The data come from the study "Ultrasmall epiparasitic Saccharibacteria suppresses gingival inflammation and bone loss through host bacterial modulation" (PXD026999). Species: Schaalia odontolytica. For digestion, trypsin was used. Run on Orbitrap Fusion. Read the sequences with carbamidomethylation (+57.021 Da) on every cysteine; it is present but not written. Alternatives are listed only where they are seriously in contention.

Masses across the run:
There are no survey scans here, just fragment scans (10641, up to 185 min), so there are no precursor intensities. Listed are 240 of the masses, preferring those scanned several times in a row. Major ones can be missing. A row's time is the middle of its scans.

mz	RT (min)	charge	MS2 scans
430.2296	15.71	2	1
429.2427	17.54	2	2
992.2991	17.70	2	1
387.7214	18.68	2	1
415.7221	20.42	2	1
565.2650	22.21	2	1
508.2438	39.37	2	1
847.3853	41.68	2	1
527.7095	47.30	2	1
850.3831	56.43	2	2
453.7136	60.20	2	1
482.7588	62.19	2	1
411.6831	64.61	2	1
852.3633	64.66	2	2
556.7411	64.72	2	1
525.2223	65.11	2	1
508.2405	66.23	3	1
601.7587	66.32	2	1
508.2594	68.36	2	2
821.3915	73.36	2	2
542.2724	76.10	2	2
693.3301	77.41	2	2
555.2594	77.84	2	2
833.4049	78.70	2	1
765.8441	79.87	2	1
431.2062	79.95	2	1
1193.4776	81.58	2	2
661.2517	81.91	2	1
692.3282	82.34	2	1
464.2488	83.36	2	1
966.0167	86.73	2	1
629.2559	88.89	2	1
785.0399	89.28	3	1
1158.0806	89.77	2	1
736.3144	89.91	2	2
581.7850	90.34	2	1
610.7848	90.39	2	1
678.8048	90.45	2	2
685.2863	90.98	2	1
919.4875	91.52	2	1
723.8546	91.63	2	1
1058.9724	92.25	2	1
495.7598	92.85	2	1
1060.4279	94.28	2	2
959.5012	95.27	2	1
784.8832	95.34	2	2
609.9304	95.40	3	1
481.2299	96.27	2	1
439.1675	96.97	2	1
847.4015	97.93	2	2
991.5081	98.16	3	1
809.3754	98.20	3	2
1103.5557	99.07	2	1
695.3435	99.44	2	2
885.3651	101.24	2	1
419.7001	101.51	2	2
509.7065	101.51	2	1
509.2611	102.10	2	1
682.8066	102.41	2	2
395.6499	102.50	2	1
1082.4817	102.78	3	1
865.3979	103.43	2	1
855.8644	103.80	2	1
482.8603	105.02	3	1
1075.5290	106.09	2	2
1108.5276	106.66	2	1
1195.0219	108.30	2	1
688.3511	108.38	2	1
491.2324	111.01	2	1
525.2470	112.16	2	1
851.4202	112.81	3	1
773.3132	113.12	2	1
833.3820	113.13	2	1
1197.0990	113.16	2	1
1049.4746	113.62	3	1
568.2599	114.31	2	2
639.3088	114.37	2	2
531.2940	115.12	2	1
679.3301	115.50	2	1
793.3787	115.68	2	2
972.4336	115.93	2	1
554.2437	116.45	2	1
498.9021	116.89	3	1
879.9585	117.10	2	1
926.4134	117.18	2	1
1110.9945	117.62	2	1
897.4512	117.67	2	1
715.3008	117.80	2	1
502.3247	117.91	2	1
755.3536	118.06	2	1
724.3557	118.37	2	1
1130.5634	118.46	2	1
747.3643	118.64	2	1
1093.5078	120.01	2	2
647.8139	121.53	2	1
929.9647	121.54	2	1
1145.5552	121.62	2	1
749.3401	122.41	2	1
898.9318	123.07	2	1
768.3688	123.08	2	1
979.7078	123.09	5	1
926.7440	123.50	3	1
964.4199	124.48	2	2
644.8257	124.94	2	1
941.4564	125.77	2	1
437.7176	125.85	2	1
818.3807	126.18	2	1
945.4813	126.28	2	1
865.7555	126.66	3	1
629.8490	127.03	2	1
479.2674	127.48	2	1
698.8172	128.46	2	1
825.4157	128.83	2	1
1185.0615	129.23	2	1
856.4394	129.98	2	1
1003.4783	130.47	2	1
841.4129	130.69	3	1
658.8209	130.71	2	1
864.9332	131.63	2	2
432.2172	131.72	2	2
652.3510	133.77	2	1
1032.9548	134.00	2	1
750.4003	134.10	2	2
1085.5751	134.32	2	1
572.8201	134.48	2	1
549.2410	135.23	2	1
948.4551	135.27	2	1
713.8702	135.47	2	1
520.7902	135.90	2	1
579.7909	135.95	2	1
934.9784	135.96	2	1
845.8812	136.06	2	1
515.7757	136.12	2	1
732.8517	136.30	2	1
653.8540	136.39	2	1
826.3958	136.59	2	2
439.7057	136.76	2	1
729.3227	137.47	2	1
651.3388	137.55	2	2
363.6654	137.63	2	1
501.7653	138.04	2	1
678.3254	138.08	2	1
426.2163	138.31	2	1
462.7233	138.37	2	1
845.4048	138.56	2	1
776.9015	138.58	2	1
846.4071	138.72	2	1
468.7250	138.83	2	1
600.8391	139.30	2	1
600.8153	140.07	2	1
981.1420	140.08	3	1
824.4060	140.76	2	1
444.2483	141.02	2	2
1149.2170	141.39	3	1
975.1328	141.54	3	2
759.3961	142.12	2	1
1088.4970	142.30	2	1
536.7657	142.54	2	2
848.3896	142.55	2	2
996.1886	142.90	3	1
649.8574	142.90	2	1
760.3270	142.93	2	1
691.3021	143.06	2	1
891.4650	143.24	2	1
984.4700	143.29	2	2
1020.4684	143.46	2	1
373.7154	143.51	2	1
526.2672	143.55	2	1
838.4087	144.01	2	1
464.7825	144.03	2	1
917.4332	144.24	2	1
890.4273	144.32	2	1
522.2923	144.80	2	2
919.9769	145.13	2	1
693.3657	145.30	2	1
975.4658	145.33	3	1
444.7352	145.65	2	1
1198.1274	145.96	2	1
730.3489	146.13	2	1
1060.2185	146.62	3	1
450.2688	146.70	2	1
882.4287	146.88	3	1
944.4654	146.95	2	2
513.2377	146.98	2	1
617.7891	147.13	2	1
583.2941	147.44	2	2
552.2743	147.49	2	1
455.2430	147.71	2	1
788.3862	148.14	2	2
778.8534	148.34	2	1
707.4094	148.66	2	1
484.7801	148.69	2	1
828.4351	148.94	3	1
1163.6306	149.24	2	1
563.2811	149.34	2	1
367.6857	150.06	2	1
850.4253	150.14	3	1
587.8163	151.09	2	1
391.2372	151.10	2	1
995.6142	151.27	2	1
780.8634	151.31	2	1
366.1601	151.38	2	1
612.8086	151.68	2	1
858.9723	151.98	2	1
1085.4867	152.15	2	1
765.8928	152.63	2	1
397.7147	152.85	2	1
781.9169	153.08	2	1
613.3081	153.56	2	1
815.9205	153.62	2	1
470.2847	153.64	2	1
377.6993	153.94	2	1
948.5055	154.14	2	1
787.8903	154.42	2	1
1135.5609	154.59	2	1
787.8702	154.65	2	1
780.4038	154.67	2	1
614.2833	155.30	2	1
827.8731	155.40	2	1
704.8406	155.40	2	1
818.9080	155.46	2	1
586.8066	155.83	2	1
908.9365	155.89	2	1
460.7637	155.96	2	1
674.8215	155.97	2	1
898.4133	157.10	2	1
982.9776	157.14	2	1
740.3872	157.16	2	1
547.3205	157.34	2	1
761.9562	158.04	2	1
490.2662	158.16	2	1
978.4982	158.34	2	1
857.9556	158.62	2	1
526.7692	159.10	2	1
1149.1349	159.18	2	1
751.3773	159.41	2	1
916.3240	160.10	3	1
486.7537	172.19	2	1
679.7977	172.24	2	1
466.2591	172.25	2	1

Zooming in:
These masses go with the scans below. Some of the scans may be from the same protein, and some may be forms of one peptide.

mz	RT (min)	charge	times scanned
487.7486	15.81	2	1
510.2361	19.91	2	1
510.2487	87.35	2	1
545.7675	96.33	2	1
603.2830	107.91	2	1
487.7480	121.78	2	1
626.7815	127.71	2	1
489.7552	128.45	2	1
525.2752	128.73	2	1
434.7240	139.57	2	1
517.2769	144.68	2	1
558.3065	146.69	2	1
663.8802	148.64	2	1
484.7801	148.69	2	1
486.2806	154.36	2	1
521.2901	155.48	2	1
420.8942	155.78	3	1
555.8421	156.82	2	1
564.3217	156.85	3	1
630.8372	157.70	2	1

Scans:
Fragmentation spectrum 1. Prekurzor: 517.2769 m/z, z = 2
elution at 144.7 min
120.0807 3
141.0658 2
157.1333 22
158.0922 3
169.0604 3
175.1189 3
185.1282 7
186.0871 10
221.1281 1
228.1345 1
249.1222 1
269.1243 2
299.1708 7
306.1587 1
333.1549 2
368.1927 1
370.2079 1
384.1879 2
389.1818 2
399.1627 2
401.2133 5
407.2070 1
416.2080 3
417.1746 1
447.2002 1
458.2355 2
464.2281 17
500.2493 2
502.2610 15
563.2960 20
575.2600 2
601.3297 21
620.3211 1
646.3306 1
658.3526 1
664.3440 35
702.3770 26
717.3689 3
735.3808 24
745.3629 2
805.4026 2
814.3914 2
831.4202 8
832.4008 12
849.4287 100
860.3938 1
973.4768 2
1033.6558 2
Sequences that fit: {"AINATVGTMR": 0.99}
Source protein: DNA starvation/stationary phase protection protein (APY09_03800, A0A0V8RZJ2)
Peak annotations:
a2+ 157.13
y1-NH3+ 158.09
y1+ 175.12
b2+ 185.13
internal NA 186.09
internal IN 228.13
b3+ 299.17
y2+ 306.16
y7++ 368.19
b4+ 370.21
internal VGTM 389.18
y3+ 407.21
y8-H2O++ 416.21
y4-NH3+ 447.20
y4+ 464.23
y5+ 563.30
y6-H2O+ 646.33
y6+ 664.34
y7-H2O+ 717.37
y7+ 735.38
y8-H2O+ 831.42
y8-NH3+ 832.40
y8+ 849.43

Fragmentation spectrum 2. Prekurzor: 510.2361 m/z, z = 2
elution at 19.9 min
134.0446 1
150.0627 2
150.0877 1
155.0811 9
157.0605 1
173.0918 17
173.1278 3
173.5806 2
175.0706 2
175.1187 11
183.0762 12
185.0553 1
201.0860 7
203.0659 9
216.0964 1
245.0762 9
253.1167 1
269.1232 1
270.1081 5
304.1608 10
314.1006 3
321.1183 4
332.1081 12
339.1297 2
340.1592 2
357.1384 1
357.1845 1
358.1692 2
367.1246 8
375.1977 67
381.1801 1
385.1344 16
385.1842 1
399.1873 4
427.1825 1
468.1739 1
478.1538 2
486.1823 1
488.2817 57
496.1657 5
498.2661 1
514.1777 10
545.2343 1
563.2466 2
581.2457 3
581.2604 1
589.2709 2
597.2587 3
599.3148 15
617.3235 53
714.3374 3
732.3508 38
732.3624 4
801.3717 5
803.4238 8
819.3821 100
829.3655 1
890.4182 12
Sequences that fit: {"EASDEIAER": 0.99}
Source protein: DNA starvation/stationary phase protection protein (APY09_03800, A0A0V8RZJ2)
Peak annotations:
a2+ 173.09
internal SD-CO 175.07
y1+ 175.12
b2-H2O+ 183.08
internal SD-H2O 185.06
b2+ 201.09
internal SD 203.07
internal DE 245.08
b3-H2O+ 270.11
y2+ 304.16
internal SDE 332.11
y3-H2O+ 357.18
y3-NH3+ 358.17
y3+ 375.20
b4-H2O+ 385.13
y4+ 488.28
b5-H2O+ 514.18
y5-H2O+ 599.31
y5+ 617.32
y6-H2O+ 714.34
y6+ 732.35
y7-H2O+ 801.37
y7+ 819.38
y8+ 890.42

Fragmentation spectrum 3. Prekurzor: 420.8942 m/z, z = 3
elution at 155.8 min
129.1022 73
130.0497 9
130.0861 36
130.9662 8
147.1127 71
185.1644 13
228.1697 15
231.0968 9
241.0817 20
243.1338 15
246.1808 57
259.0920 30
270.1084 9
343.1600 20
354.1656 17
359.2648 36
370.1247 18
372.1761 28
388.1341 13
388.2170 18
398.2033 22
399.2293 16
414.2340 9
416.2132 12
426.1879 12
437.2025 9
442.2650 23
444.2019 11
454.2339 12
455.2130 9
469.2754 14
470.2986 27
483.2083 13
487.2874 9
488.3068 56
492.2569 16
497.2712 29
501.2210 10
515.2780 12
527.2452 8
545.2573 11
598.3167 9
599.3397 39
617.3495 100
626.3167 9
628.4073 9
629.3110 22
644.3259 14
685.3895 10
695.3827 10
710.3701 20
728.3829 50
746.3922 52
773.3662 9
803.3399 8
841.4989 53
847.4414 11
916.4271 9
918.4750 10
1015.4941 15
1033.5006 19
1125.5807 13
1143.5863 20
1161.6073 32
Sequences that fit: {"VKDATEEELVK": 0.99}
Source protein: Small ribosomal subunit protein uS13 (rpsM, A0A0V8S072)
Peak annotations:
y1-H2O+ 129.10
y1-NH3+ 130.09
y1+ 147.11
b2+ 228.17
internal TE 231.10
internal EE-H2O 241.08
internal EL 243.13
y2+ 246.18
internal EE 259.09
internal EEL-H2O 354.17
y3+ 359.26
internal EEE-H2O 370.12
internal EEL 372.18
internal EEE 388.13
b4+ 414.23
internal KDAT 416.21
y4-H2O+ 470.30
a5+ 487.29
y4+ 488.31
b5-H2O+ 497.27
internal EEEL 501.22
b5+ 515.28
y5-H2O+ 599.34
y5+ 617.35
b6-H2O+ 626.32
b6+ 644.33
y6-H2O+ 728.38
y6+ 746.39
b7+ 773.37
y7+ 847.44
y8+ 918.48
b9+ 1015.49
y9+ 1033.50
y10-H2O+ 1143.59
y10+ 1161.61

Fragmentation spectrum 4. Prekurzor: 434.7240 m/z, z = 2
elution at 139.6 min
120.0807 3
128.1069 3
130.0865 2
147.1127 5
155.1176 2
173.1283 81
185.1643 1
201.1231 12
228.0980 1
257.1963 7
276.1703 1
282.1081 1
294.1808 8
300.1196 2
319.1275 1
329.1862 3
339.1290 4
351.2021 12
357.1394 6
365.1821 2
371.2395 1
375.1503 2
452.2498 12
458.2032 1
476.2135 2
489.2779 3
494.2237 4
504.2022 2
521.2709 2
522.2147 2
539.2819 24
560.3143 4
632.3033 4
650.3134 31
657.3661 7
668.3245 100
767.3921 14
Sequences that fit: {"TVESTGFK": 0.99}
Source protein: DNA starvation/stationary phase protection protein (APY09_03800, A0A0V8RZJ2)
Peak annotations:
immonium F 120.08
y1-NH3+ 130.09
y1+ 147.11
a2+ 173.13
b2+ 201.12
y2-H2O+ 276.17
y2+ 294.18
y3+ 351.20
internal ESTG 375.15
y4+ 452.25
y5-H2O+ 521.27
y5+ 539.28
y6-H2O+ 650.31
y6+ 668.32
y7+ 767.39

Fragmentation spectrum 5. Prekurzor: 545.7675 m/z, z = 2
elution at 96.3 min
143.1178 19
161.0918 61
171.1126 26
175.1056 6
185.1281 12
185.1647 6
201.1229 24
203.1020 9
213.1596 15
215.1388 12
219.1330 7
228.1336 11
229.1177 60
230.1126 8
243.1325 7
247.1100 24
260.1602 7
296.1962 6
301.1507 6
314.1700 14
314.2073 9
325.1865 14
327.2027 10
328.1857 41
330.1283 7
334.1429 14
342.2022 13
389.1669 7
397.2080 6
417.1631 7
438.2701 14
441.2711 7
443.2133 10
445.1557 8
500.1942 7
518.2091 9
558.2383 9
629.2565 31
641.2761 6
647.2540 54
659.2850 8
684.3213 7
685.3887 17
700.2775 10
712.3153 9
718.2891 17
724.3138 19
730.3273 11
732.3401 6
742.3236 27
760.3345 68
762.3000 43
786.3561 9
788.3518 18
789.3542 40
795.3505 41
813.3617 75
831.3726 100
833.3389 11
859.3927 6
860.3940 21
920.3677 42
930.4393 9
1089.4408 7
Sequences that fit: {"TTDAEELAVAA": 0.99}
Source protein: DNA starvation/stationary phase protection protein (APY09_03800, A0A0V8RZJ2)
Peak annotations:
y2+ 161.09
a2+ 175.11
b2+ 203.10
y3+ 260.16
internal ELA 314.17
internal AEE 330.13
b4+ 389.17
internal TDAE 417.16
internal AEEL 443.21
internal DAEE 445.16
b5-H2O+ 500.19
b5+ 518.21
b6+ 647.25
a7+ 732.34
b7-H2O+ 742.32
b7+ 760.33
b8-H2O+ 813.36
b8+ 831.37
b9+ 930.44

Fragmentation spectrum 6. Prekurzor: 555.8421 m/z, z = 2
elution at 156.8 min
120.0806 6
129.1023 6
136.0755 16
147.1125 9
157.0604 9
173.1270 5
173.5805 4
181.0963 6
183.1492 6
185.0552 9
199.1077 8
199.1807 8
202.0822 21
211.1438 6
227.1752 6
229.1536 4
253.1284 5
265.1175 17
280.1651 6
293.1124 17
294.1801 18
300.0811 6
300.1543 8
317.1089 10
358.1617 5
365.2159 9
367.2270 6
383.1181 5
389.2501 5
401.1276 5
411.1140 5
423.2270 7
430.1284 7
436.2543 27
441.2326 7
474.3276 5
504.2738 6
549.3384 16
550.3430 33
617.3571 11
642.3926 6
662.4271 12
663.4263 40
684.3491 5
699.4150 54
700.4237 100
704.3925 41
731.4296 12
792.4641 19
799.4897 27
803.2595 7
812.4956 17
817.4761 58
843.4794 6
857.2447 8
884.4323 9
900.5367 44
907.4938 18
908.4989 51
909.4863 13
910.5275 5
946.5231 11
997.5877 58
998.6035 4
Sequences that fit: {"LPTVPETIIK": 0.99}
Source protein: DNA starvation/stationary phase protection protein (APY09_03800, A0A0V8RZJ2)
Peak annotations:
y1-H2O+ 129.10
y1+ 147.11
a2+ 183.15
b2+ 211.14
b3-H2O+ 294.18
internal PETI 441.23
y4+ 474.33
y6+ 700.42
y7+ 799.49
y8+ 900.54
y9+ 997.59

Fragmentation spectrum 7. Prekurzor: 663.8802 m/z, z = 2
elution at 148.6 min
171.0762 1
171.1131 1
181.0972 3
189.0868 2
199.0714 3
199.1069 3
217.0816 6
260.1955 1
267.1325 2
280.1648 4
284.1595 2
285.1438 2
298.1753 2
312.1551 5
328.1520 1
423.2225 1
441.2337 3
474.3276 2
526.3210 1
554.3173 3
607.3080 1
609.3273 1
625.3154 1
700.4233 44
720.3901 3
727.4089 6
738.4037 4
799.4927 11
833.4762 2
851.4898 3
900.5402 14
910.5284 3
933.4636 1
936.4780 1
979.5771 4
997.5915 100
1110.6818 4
Compared with scan 6, this peptide measures about 216.08 Da heavier. Recurring here: scan 6's y4+, y6+, y7+, y8+ and y9+.
Sequences that fit: {"N[+0.9840]TLPTVPETIIK": 0.95}
Source protein: DNA starvation/stationary phase protection protein (APY09_03800, A0A0V8RZJ2)
Peak annotations:
internal PT-CO 171.11
internal PT-H2O 181.10
a2+ 189.09
b2-H2O+ 199.07
internal PT 199.11
b2+ 217.08
y2+ 260.20
internal PTV-H2O 280.16
internal PTV 298.18
b3-H2O+ 312.16
internal PET 328.15
internal PETI 441.23
y4+ 474.33
internal PETII 554.32
b6-H2O+ 609.33
internal PTVPET 625.32
y6+ 700.42
y7+ 799.49
y8+ 900.54
y9-H2O+ 979.58
y9+ 997.59
y10+ 1110.68

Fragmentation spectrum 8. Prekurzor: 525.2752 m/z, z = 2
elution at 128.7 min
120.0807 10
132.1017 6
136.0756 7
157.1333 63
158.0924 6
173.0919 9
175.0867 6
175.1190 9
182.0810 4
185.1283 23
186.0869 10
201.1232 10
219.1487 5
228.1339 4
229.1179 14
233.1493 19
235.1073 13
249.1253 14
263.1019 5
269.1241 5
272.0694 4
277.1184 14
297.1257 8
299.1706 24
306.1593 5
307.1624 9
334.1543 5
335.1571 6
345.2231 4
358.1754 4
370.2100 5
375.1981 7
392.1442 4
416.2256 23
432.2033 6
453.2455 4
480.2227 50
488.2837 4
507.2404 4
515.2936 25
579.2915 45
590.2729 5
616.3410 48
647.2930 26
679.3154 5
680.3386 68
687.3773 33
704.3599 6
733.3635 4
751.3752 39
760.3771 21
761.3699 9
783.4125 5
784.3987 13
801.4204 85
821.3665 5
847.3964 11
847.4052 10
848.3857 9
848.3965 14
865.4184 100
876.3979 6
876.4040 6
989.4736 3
Against scan 1, this peptide measures about 16.00 Da heavier. Recurring here: scan 1's b2+, b3+, b4+ and y1+. Moved by the same mass: that scan's y4+ to 480.22, y5+ to 579.29, y6+ to 680.34, y7+ to 751.38, y8+ to 865.42.
Sequences that fit: {"AINATVGTM[+15.9949]R": 0.99}
Source protein: DNA starvation/stationary phase protection protein (APY09_03800, A0A0V8RZJ2)
Peak annotations:
a2+ 157.13
y1-NH3+ 158.09
internal AT 173.09
y1+ 175.12
b2+ 185.13
internal NA 186.09
internal TV 201.12
internal IN 228.13
b3+ 299.17
b4+ 370.21
y4-CH4SO+ 416.23
b5-H2O+ 453.25
y4+ 480.22
y5-CH4SO+ 515.29
y5+ 579.29
y6-CH4SO+ 616.34
y6+ 680.34
y7-CH4SO+ 687.38
y7-H2O+ 733.36
y7+ 751.38
y8-CH4SO+ 801.42
y8-H2O+ 847.41
y8-NH3+ 848.40
y8+ 865.42

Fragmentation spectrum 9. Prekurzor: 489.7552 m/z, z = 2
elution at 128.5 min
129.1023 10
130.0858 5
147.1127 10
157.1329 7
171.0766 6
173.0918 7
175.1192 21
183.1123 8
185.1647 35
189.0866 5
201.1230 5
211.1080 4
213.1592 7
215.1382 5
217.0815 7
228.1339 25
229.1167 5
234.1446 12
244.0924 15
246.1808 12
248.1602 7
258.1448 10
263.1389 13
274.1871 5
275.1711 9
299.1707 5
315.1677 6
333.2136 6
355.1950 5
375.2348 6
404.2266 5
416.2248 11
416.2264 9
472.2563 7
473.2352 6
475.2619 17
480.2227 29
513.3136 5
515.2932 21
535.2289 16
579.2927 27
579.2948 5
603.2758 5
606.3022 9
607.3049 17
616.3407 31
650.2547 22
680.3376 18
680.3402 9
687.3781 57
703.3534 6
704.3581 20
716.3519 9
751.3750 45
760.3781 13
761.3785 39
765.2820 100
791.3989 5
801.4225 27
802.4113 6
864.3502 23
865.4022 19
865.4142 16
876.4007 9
Against scan 8, the neutral mass is about 71.04 Da lighter. Shared peaks include scan 8's y1+, y4+, y5+, y6+, y7+ and y8+. Moved by the same mass: scan 8's b3+ to 228.13 (b2+ here), b4+ to 299.17 (b3+ here).
Sequences that fit: {"INATVGTM[+15.9949]R": 0.99}
Source protein: DNA starvation/stationary phase protection protein (APY09_03800, A0A0V8RZJ2)
Peak annotations:
y1+ 175.12
b2-NH3+ 211.11
b2+ 228.13
b3+ 299.17
y4-CH4SO+ 416.22
y4+ 480.22
y5-CH4SO+ 515.29
y5+ 579.29
y6-CH4SO+ 616.34
y6+ 680.34
y7-CH4SO+ 687.38
y7+ 751.38
y8-CH4SO+ 801.42
y8+ 865.41

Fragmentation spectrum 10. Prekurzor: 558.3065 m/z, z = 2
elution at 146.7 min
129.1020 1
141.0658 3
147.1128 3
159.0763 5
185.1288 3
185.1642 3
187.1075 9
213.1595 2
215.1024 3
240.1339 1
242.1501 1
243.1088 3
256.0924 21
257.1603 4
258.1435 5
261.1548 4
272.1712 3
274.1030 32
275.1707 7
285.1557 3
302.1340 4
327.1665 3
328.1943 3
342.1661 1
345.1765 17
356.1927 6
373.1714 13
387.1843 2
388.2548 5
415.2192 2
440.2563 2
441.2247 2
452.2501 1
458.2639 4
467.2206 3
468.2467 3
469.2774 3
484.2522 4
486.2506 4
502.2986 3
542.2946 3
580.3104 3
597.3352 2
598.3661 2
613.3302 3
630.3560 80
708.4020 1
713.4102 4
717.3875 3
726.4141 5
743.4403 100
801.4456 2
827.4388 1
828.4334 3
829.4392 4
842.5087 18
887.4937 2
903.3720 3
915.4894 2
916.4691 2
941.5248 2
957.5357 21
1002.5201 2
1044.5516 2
Sequences that fit: {"ASDVLAGNLQK": 0.99}
Source protein: DNA starvation/stationary phase protection protein (APY09_03800, A0A0V8RZJ2)
Peak annotations:
y1-H2O+ 129.10
b2-H2O+ 141.07
y1+ 147.11
b2+ 159.08
internal LA 185.13
internal VL-CO 185.16
internal DV-CO 187.11
internal VL 213.16
internal DV 215.10
internal LQ 242.15
internal AGN 243.11
b3-H2O+ 256.09
y2-H2O+ 257.16
y2-NH3+ 258.14
b3+ 274.10
y2+ 275.17
internal GNL 285.16
internal SDV 302.13
a4+ 345.18
internal NLQ 356.19
b4+ 373.17
y3+ 388.25
internal SDVL 415.22
a5+ 458.26
b5-H2O+ 468.25
b5+ 486.25
y4+ 502.30
y5-NH3+ 542.29
y6-NH3+ 613.33
y6+ 630.36
y7-NH3+ 726.41
y7+ 743.44
y8+ 842.51
y9+ 957.54

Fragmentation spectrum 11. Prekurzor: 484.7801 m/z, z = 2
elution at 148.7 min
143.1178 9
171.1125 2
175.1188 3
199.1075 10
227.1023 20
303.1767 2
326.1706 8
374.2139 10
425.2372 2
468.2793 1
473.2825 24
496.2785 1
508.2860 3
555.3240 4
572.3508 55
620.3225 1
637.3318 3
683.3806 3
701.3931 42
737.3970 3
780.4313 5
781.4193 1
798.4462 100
Sequences that fit: {"GLPEVVAQR": 0.99}
Source protein: DNA starvation/stationary phase protection protein (APY09_03800, A0A0V8RZJ2)
Peak annotations:
a2+ 143.12
b2+ 171.11
y1+ 175.12
internal PE-CO 199.11
internal PE 227.10
y2+ 303.18
internal PEV 326.17
y3+ 374.21
internal PEVV 425.24
a5+ 468.28
y4+ 473.28
b5+ 496.28
y5-NH3+ 555.32
y5+ 572.35
y6-H2O+ 683.38
y6+ 701.39
y7-H2O+ 780.43
y7-NH3+ 781.42
y7+ 798.45

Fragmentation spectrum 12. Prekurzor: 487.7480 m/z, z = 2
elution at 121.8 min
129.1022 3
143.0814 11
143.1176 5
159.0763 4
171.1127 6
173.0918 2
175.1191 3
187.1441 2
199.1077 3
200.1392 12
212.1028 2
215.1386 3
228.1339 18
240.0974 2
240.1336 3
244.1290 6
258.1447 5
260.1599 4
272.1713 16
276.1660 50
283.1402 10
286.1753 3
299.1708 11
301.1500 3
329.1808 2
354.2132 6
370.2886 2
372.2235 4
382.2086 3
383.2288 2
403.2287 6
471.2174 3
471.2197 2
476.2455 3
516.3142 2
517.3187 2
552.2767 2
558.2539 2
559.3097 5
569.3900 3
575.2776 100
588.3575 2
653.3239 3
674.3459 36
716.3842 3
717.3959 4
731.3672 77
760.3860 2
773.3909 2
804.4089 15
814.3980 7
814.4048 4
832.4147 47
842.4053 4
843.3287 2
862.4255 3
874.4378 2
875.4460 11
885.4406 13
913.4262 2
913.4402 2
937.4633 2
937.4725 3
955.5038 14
Sequences that fit: {"AATGVSPDTR": 0.99}
Source protein: Small ribosomal subunit protein uS13 (rpsM, A0A0V8S072)
Peak annotations:
b2+ 143.08
internal TG 159.08
internal AT 173.09
y1+ 175.12
internal TGV-H2O 240.13
b3+ 244.13
internal TGV 258.14
y2+ 276.17
b4-H2O+ 283.14
b4+ 301.15
internal ATGV 329.18
b5-H2O+ 382.21
y4-NH3+ 471.22
y5-NH3+ 558.25
y5+ 575.28
y6+ 674.35
y7+ 731.37
y8-H2O+ 814.40
y8+ 832.41
y9-H2O+ 885.44

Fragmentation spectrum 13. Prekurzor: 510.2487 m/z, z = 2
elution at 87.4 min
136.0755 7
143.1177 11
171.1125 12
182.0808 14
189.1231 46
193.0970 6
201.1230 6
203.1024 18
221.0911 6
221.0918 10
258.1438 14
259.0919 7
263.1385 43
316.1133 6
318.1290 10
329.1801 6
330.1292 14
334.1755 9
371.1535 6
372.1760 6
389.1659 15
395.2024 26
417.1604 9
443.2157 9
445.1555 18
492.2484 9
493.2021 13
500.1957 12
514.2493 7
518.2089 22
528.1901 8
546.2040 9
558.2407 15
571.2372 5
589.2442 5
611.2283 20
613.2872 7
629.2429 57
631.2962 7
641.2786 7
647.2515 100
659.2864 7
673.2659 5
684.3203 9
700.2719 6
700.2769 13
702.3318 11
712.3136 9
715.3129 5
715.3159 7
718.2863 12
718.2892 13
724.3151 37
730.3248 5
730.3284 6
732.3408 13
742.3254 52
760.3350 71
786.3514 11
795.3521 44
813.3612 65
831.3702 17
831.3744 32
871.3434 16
Compared with scan 5, this peptide measures about 71.04 Da lighter. Shared peaks include that scan's b2+, b4+, b5+, b6+, b7+ and b8+. Shifted by that mass: scan 5's y3+ to 189.12 (y2+ here).
Sequences that fit: {"TTDAEELAVA": 0.99}
Source protein: DNA starvation/stationary phase protection protein (APY09_03800, A0A0V8RZJ2)
Peak annotations:
y2-H2O+ 171.11
y2+ 189.12
b2+ 203.10
internal EE 259.09
internal DAE 316.11
b3+ 318.13
internal AEE 330.13
b4-H2O+ 371.15
internal EEL 372.18
b4+ 389.17
internal TDAE 417.16
internal AEEL 443.22
internal DAEE 445.16
b5-H2O+ 500.20
b5+ 518.21
b6-H2O+ 629.24
b6+ 647.25
a7+ 732.34
b7-H2O+ 742.33
b7+ 760.34
b8-H2O+ 813.36
b8+ 831.37

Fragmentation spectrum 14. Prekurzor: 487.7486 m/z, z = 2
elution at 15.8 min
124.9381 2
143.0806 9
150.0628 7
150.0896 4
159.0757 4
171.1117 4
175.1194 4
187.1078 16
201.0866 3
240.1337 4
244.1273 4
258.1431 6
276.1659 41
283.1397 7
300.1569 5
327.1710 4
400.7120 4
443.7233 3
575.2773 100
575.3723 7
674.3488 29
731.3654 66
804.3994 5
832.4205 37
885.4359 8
Same precursor as scan 12, but 106 min earlier. The peaks in common include that scan's b2+, b3+, y1+, y2+, y5+, y6+, y7+ and y8+.
Sequences that fit: {"AATGVSPDTR": 0.99}
Source protein: Small ribosomal subunit protein uS13 (rpsM, A0A0V8S072)
Peak annotations:
b2+ 143.08
internal TG 159.08
y1+ 175.12
internal VS 187.11
internal TGV-H2O 240.13
b3+ 244.13
internal TGV 258.14
y2+ 276.17
b4-H2O+ 283.14
y9-NH3++ 443.72
y5+ 575.28
y6+ 674.35
y7+ 731.37
y8+ 832.42
y9-H2O+ 885.44

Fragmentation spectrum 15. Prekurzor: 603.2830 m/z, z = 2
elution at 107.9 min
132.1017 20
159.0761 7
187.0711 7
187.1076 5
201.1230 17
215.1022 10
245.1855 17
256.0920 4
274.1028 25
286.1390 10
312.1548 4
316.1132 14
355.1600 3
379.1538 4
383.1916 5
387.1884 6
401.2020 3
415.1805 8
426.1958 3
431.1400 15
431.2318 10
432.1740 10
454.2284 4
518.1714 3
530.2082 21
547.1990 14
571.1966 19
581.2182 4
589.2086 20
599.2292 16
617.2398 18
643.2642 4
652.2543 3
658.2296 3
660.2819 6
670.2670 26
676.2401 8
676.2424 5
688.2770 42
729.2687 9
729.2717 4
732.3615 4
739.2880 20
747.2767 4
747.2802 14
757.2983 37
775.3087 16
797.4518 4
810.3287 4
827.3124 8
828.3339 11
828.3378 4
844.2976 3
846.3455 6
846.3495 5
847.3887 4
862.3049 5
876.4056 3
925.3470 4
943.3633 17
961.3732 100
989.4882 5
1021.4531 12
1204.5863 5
Sequences that fit: {"VDAEDSASADIL": 0.99}
Source protein: DNA starvation/stationary phase protection protein (APY09_03800, A0A0V8RZJ2)
Peak annotations:
y1+ 132.10
internal SA 159.08
internal DA 187.07
a2+ 187.11
b2+ 215.10
y2+ 245.19
internal DSA-H2O 256.09
internal DSA 274.10
b3+ 286.14
internal DAE 316.11
a4+ 387.19
b4+ 415.18
internal DAED 431.14
b5+ 530.21
b6-H2O+ 599.23
b6+ 617.24
a7+ 660.28
b7-H2O+ 670.27
b7+ 688.28
b8-H2O+ 757.30
b8+ 775.31
b9-H2O+ 828.34
b9+ 846.35
b10-H2O+ 943.36
b10+ 961.37

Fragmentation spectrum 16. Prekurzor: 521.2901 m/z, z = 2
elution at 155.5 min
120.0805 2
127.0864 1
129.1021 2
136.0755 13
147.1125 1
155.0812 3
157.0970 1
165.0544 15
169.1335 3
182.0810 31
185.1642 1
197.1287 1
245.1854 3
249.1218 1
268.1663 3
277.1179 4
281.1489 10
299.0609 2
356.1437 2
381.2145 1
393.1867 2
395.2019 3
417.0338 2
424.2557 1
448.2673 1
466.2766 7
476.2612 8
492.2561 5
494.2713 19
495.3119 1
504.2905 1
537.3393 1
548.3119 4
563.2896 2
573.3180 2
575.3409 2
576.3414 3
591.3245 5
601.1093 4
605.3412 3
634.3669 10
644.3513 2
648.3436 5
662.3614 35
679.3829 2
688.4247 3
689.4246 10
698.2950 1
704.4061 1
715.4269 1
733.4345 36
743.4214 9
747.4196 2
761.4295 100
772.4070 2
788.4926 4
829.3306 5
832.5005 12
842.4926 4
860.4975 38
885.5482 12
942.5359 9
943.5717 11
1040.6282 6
Sequences that fit: {"VGISHPAVVY": 0.99}
Source protein: TetR family transcriptional regulator (APY09_01460, A0A0V8RYN9)
Peak annotations:
a2+ 129.10
immonium Y 136.08
b2+ 157.10
y1+ 182.08
internal PAV 268.17
y2+ 281.15
b8++ 381.21
internal SHPA 393.19
internal GISH 395.20
a5+ 466.28
b5-H2O+ 476.26
b5+ 494.27
y5+ 548.31
b6-H2O+ 573.32
b6+ 591.32
a7+ 634.37
b7-H2O+ 644.35
b7+ 662.36
a8+ 733.43
b8-H2O+ 743.42
b8+ 761.43
a9+ 832.50
b9-H2O+ 842.49
b9+ 860.50

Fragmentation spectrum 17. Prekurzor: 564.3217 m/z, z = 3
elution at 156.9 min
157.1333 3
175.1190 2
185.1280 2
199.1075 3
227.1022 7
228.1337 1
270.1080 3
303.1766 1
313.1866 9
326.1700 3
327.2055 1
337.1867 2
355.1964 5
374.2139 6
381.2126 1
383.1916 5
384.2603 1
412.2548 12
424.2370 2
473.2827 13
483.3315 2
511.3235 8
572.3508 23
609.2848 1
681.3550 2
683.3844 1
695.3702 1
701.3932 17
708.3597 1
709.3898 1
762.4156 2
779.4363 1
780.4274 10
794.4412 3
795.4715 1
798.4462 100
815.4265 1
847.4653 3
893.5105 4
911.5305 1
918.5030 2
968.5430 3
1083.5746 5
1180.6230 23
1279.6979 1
Compared with scan 11, the neutral mass is about 722.40 Da heavier. The peaks in common include that scan's y1+, y2+, y3+, y4+, y5+, y6+ and y7+. Shifted by that mass: scan 11's b2+ to 893.51 (b9+ here).
Sequences that fit: {"ALQVVPN[+0.9840]GLPEVVAQR": 0.99}
Source protein: DNA starvation/stationary phase protection protein (APY09_03800, A0A0V8RZJ2)
Peak annotations:
a2+ 157.13
y1+ 175.12
b2+ 185.13
internal PE-CO 199.11
internal PE 227.10
internal QV 228.13
internal PN[+0.9840]G 270.11
y2+ 303.18
b3+ 313.19
internal PEV 326.17
y3+ 374.21
internal PN[+0.9840]GL 383.19
a4+ 384.26
b4+ 412.25
y4+ 473.28
a5+ 483.33
b5+ 511.32
y5+ 572.35
internal PN[+0.9840]GLPE 609.28
y6-H2O+ 683.38
y6+ 701.39
b8-H2O+ 762.42
b8+ 780.43
y7+ 798.45
b9+ 893.51
y8+ 911.53
y9+ 968.54
y10+ 1083.57
y11+ 1180.62
y12+ 1279.70

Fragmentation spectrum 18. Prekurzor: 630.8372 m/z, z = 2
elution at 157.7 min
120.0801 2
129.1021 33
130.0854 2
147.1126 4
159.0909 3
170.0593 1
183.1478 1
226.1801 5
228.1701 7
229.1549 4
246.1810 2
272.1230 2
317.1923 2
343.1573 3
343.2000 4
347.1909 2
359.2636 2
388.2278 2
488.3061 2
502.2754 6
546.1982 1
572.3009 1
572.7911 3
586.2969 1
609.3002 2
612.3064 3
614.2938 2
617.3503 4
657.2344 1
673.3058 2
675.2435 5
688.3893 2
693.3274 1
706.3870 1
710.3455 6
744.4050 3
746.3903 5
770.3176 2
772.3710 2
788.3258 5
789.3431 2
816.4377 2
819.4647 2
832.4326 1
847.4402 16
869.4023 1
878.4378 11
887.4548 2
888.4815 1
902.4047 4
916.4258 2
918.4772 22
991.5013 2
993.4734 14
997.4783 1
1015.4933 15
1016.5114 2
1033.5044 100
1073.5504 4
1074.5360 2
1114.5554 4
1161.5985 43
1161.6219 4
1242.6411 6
Same neutral mass as scan 3, in a different charge state, but 2 min later. The peaks in common include that scan's y3+, y4+, y5+, y6+, y7+, y8+, y9+ and y10+.
Sequences that fit: {"VKDATEEELVK": 0.99}
Source protein: Small ribosomal subunit protein uS13 (rpsM, A0A0V8S072)
Peak annotations:
y1-H2O+ 129.10
y1-NH3+ 130.09
y1+ 147.11
b2+ 228.17
y2-NH3+ 229.15
y2+ 246.18
b3+ 343.20
y3+ 359.26
y4+ 488.31
y10-H2O++ 572.30
y10-NH3++ 572.79
y5+ 617.35
y6+ 746.39
y7+ 847.44
b8+ 902.40
y8+ 918.48
b9-H2O+ 997.48
b9+ 1015.49
y9+ 1033.50
b10+ 1114.56
y10+ 1161.60

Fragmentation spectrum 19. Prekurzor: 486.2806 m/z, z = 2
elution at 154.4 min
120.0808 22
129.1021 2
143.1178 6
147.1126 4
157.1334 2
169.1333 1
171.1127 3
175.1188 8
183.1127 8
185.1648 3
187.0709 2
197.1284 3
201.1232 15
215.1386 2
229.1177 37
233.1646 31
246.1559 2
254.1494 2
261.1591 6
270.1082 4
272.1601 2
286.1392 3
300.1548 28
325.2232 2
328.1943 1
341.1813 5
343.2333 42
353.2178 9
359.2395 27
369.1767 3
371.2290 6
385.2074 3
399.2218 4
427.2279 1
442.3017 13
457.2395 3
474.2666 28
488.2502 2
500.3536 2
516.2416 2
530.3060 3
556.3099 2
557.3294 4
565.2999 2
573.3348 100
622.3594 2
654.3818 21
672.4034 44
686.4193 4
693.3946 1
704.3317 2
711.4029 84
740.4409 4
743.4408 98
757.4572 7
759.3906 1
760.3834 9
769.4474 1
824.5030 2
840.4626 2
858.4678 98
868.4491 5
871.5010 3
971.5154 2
Sequences that fit: {"LDAVVDIAR": 0.99}
Source protein: DNA starvation/stationary phase protection protein (APY09_03800, A0A0V8RZJ2)
Peak annotations:
internal AV-CO 143.12
internal AV 171.11
y1+ 175.12
internal DA 187.07
a2+ 201.12
b2+ 229.12
y2+ 246.16
a3+ 272.16
internal DAV 286.14
b3+ 300.15
y6-NH3++ 328.19
y3+ 359.24
a4+ 371.23
internal DAVV 385.21
b4+ 399.22
y4-NH3+ 457.24
y4+ 474.27
y5-NH3+ 556.31
y5+ 573.33
y6+ 672.40
y7+ 743.44
y8-H2O+ 840.46
y8+ 858.47

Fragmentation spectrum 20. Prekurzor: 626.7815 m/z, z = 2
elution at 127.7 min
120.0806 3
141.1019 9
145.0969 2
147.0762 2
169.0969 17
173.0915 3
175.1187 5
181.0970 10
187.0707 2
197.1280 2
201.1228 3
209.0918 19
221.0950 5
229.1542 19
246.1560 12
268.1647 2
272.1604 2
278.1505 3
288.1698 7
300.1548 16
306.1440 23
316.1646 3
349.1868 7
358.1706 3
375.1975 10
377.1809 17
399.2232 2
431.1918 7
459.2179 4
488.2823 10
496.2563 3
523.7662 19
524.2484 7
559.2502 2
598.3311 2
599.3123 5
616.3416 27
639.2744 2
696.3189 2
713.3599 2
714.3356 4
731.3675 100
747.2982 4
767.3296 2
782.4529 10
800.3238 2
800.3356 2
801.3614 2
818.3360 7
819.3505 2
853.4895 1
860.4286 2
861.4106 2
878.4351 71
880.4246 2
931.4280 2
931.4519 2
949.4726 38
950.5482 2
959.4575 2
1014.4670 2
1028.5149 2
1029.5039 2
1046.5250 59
Sequences that fit: {"TQQMEEALTAM": 0.75, "anything else": 0.25}
Source protein: TetR family transcriptional regulator (APY09_01460, A0A0V8RYN9), if the peptide is right
Peak annotations:
y2+ 221.10
b3+ 358.17
b6+ 747.30
b7-H2O+ 800.32
b7+ 818.34
b8+ 931.43
b9-H2O+ 1014.47

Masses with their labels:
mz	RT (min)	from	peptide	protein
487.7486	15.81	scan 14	AATGVSPDTR	rpsM
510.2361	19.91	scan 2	EASDEIAER	DNA starvation/stationary phase protection protein (A0A0V8RZJ2)
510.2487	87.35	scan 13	TTDAEELAVA	DNA starvation/stationary phase protection protein (A0A0V8RZJ2)
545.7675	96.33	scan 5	TTDAEELAVAA	DNA starvation/stationary phase protection protein (A0A0V8RZJ2)
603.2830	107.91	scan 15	VDAEDSASADIL	DNA starvation/stationary phase protection protein (A0A0V8RZJ2)
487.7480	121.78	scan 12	AATGVSPDTR	rpsM
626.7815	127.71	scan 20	TQQMEEALTAM (uncertain)	TetR family transcriptional regulator (A0A0V8RYN9), if the peptide is right
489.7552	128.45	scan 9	INATVGTM[+15.9949]R	DNA starvation/stationary phase protection protein (A0A0V8RZJ2)
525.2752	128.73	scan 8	AINATVGTM[+15.9949]R	DNA starvation/stationary phase protection protein (A0A0V8RZJ2)
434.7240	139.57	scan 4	TVESTGFK	DNA starvation/stationary phase protection protein (A0A0V8RZJ2)
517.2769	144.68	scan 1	AINATVGTMR	DNA starvation/stationary phase protection protein (A0A0V8RZJ2)
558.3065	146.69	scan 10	ASDVLAGNLQK	DNA starvation/stationary phase protection protein (A0A0V8RZJ2)
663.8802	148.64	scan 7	N[+0.9840]TLPTVPETIIK	DNA starvation/stationary phase protection protein (A0A0V8RZJ2)
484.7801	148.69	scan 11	GLPEVVAQR	DNA starvation/stationary phase protection protein (A0A0V8RZJ2)
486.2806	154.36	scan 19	LDAVVDIAR	DNA starvation/stationary phase protection protein (A0A0V8RZJ2)
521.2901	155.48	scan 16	VGISHPAVVY	TetR family transcriptional regulator (A0A0V8RYN9)
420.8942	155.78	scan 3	VKDATEEELVK	rpsM
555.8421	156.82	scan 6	LPTVPETIIK	DNA starvation/stationary phase protection protein (A0A0V8RZJ2)
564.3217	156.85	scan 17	ALQVVPN[+0.9840]GLPEVVAQR	DNA starvation/stationary phase protection protein (A0A0V8RZJ2)
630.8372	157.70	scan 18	VKDATEEELVK	rpsM

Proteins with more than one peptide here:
- Scans 1, 2, 4, 5, 6, 7, 8, 9, 10, 11, 13, 15, 17 and 19: 13 peptides of DNA starvation/stationary phase protection protein (APY09_03800, A0A0V8RZJ2). These scans cover residues 2-20, 51-68, 71-118 and 124-135 of its 156 residues.
- Scans 3, 12, 14 and 18: 2 peptides of Small ribosomal subunit protein uS13 (rpsM, A0A0V8S072). These scans cover residues 35-55 of its 124 residues.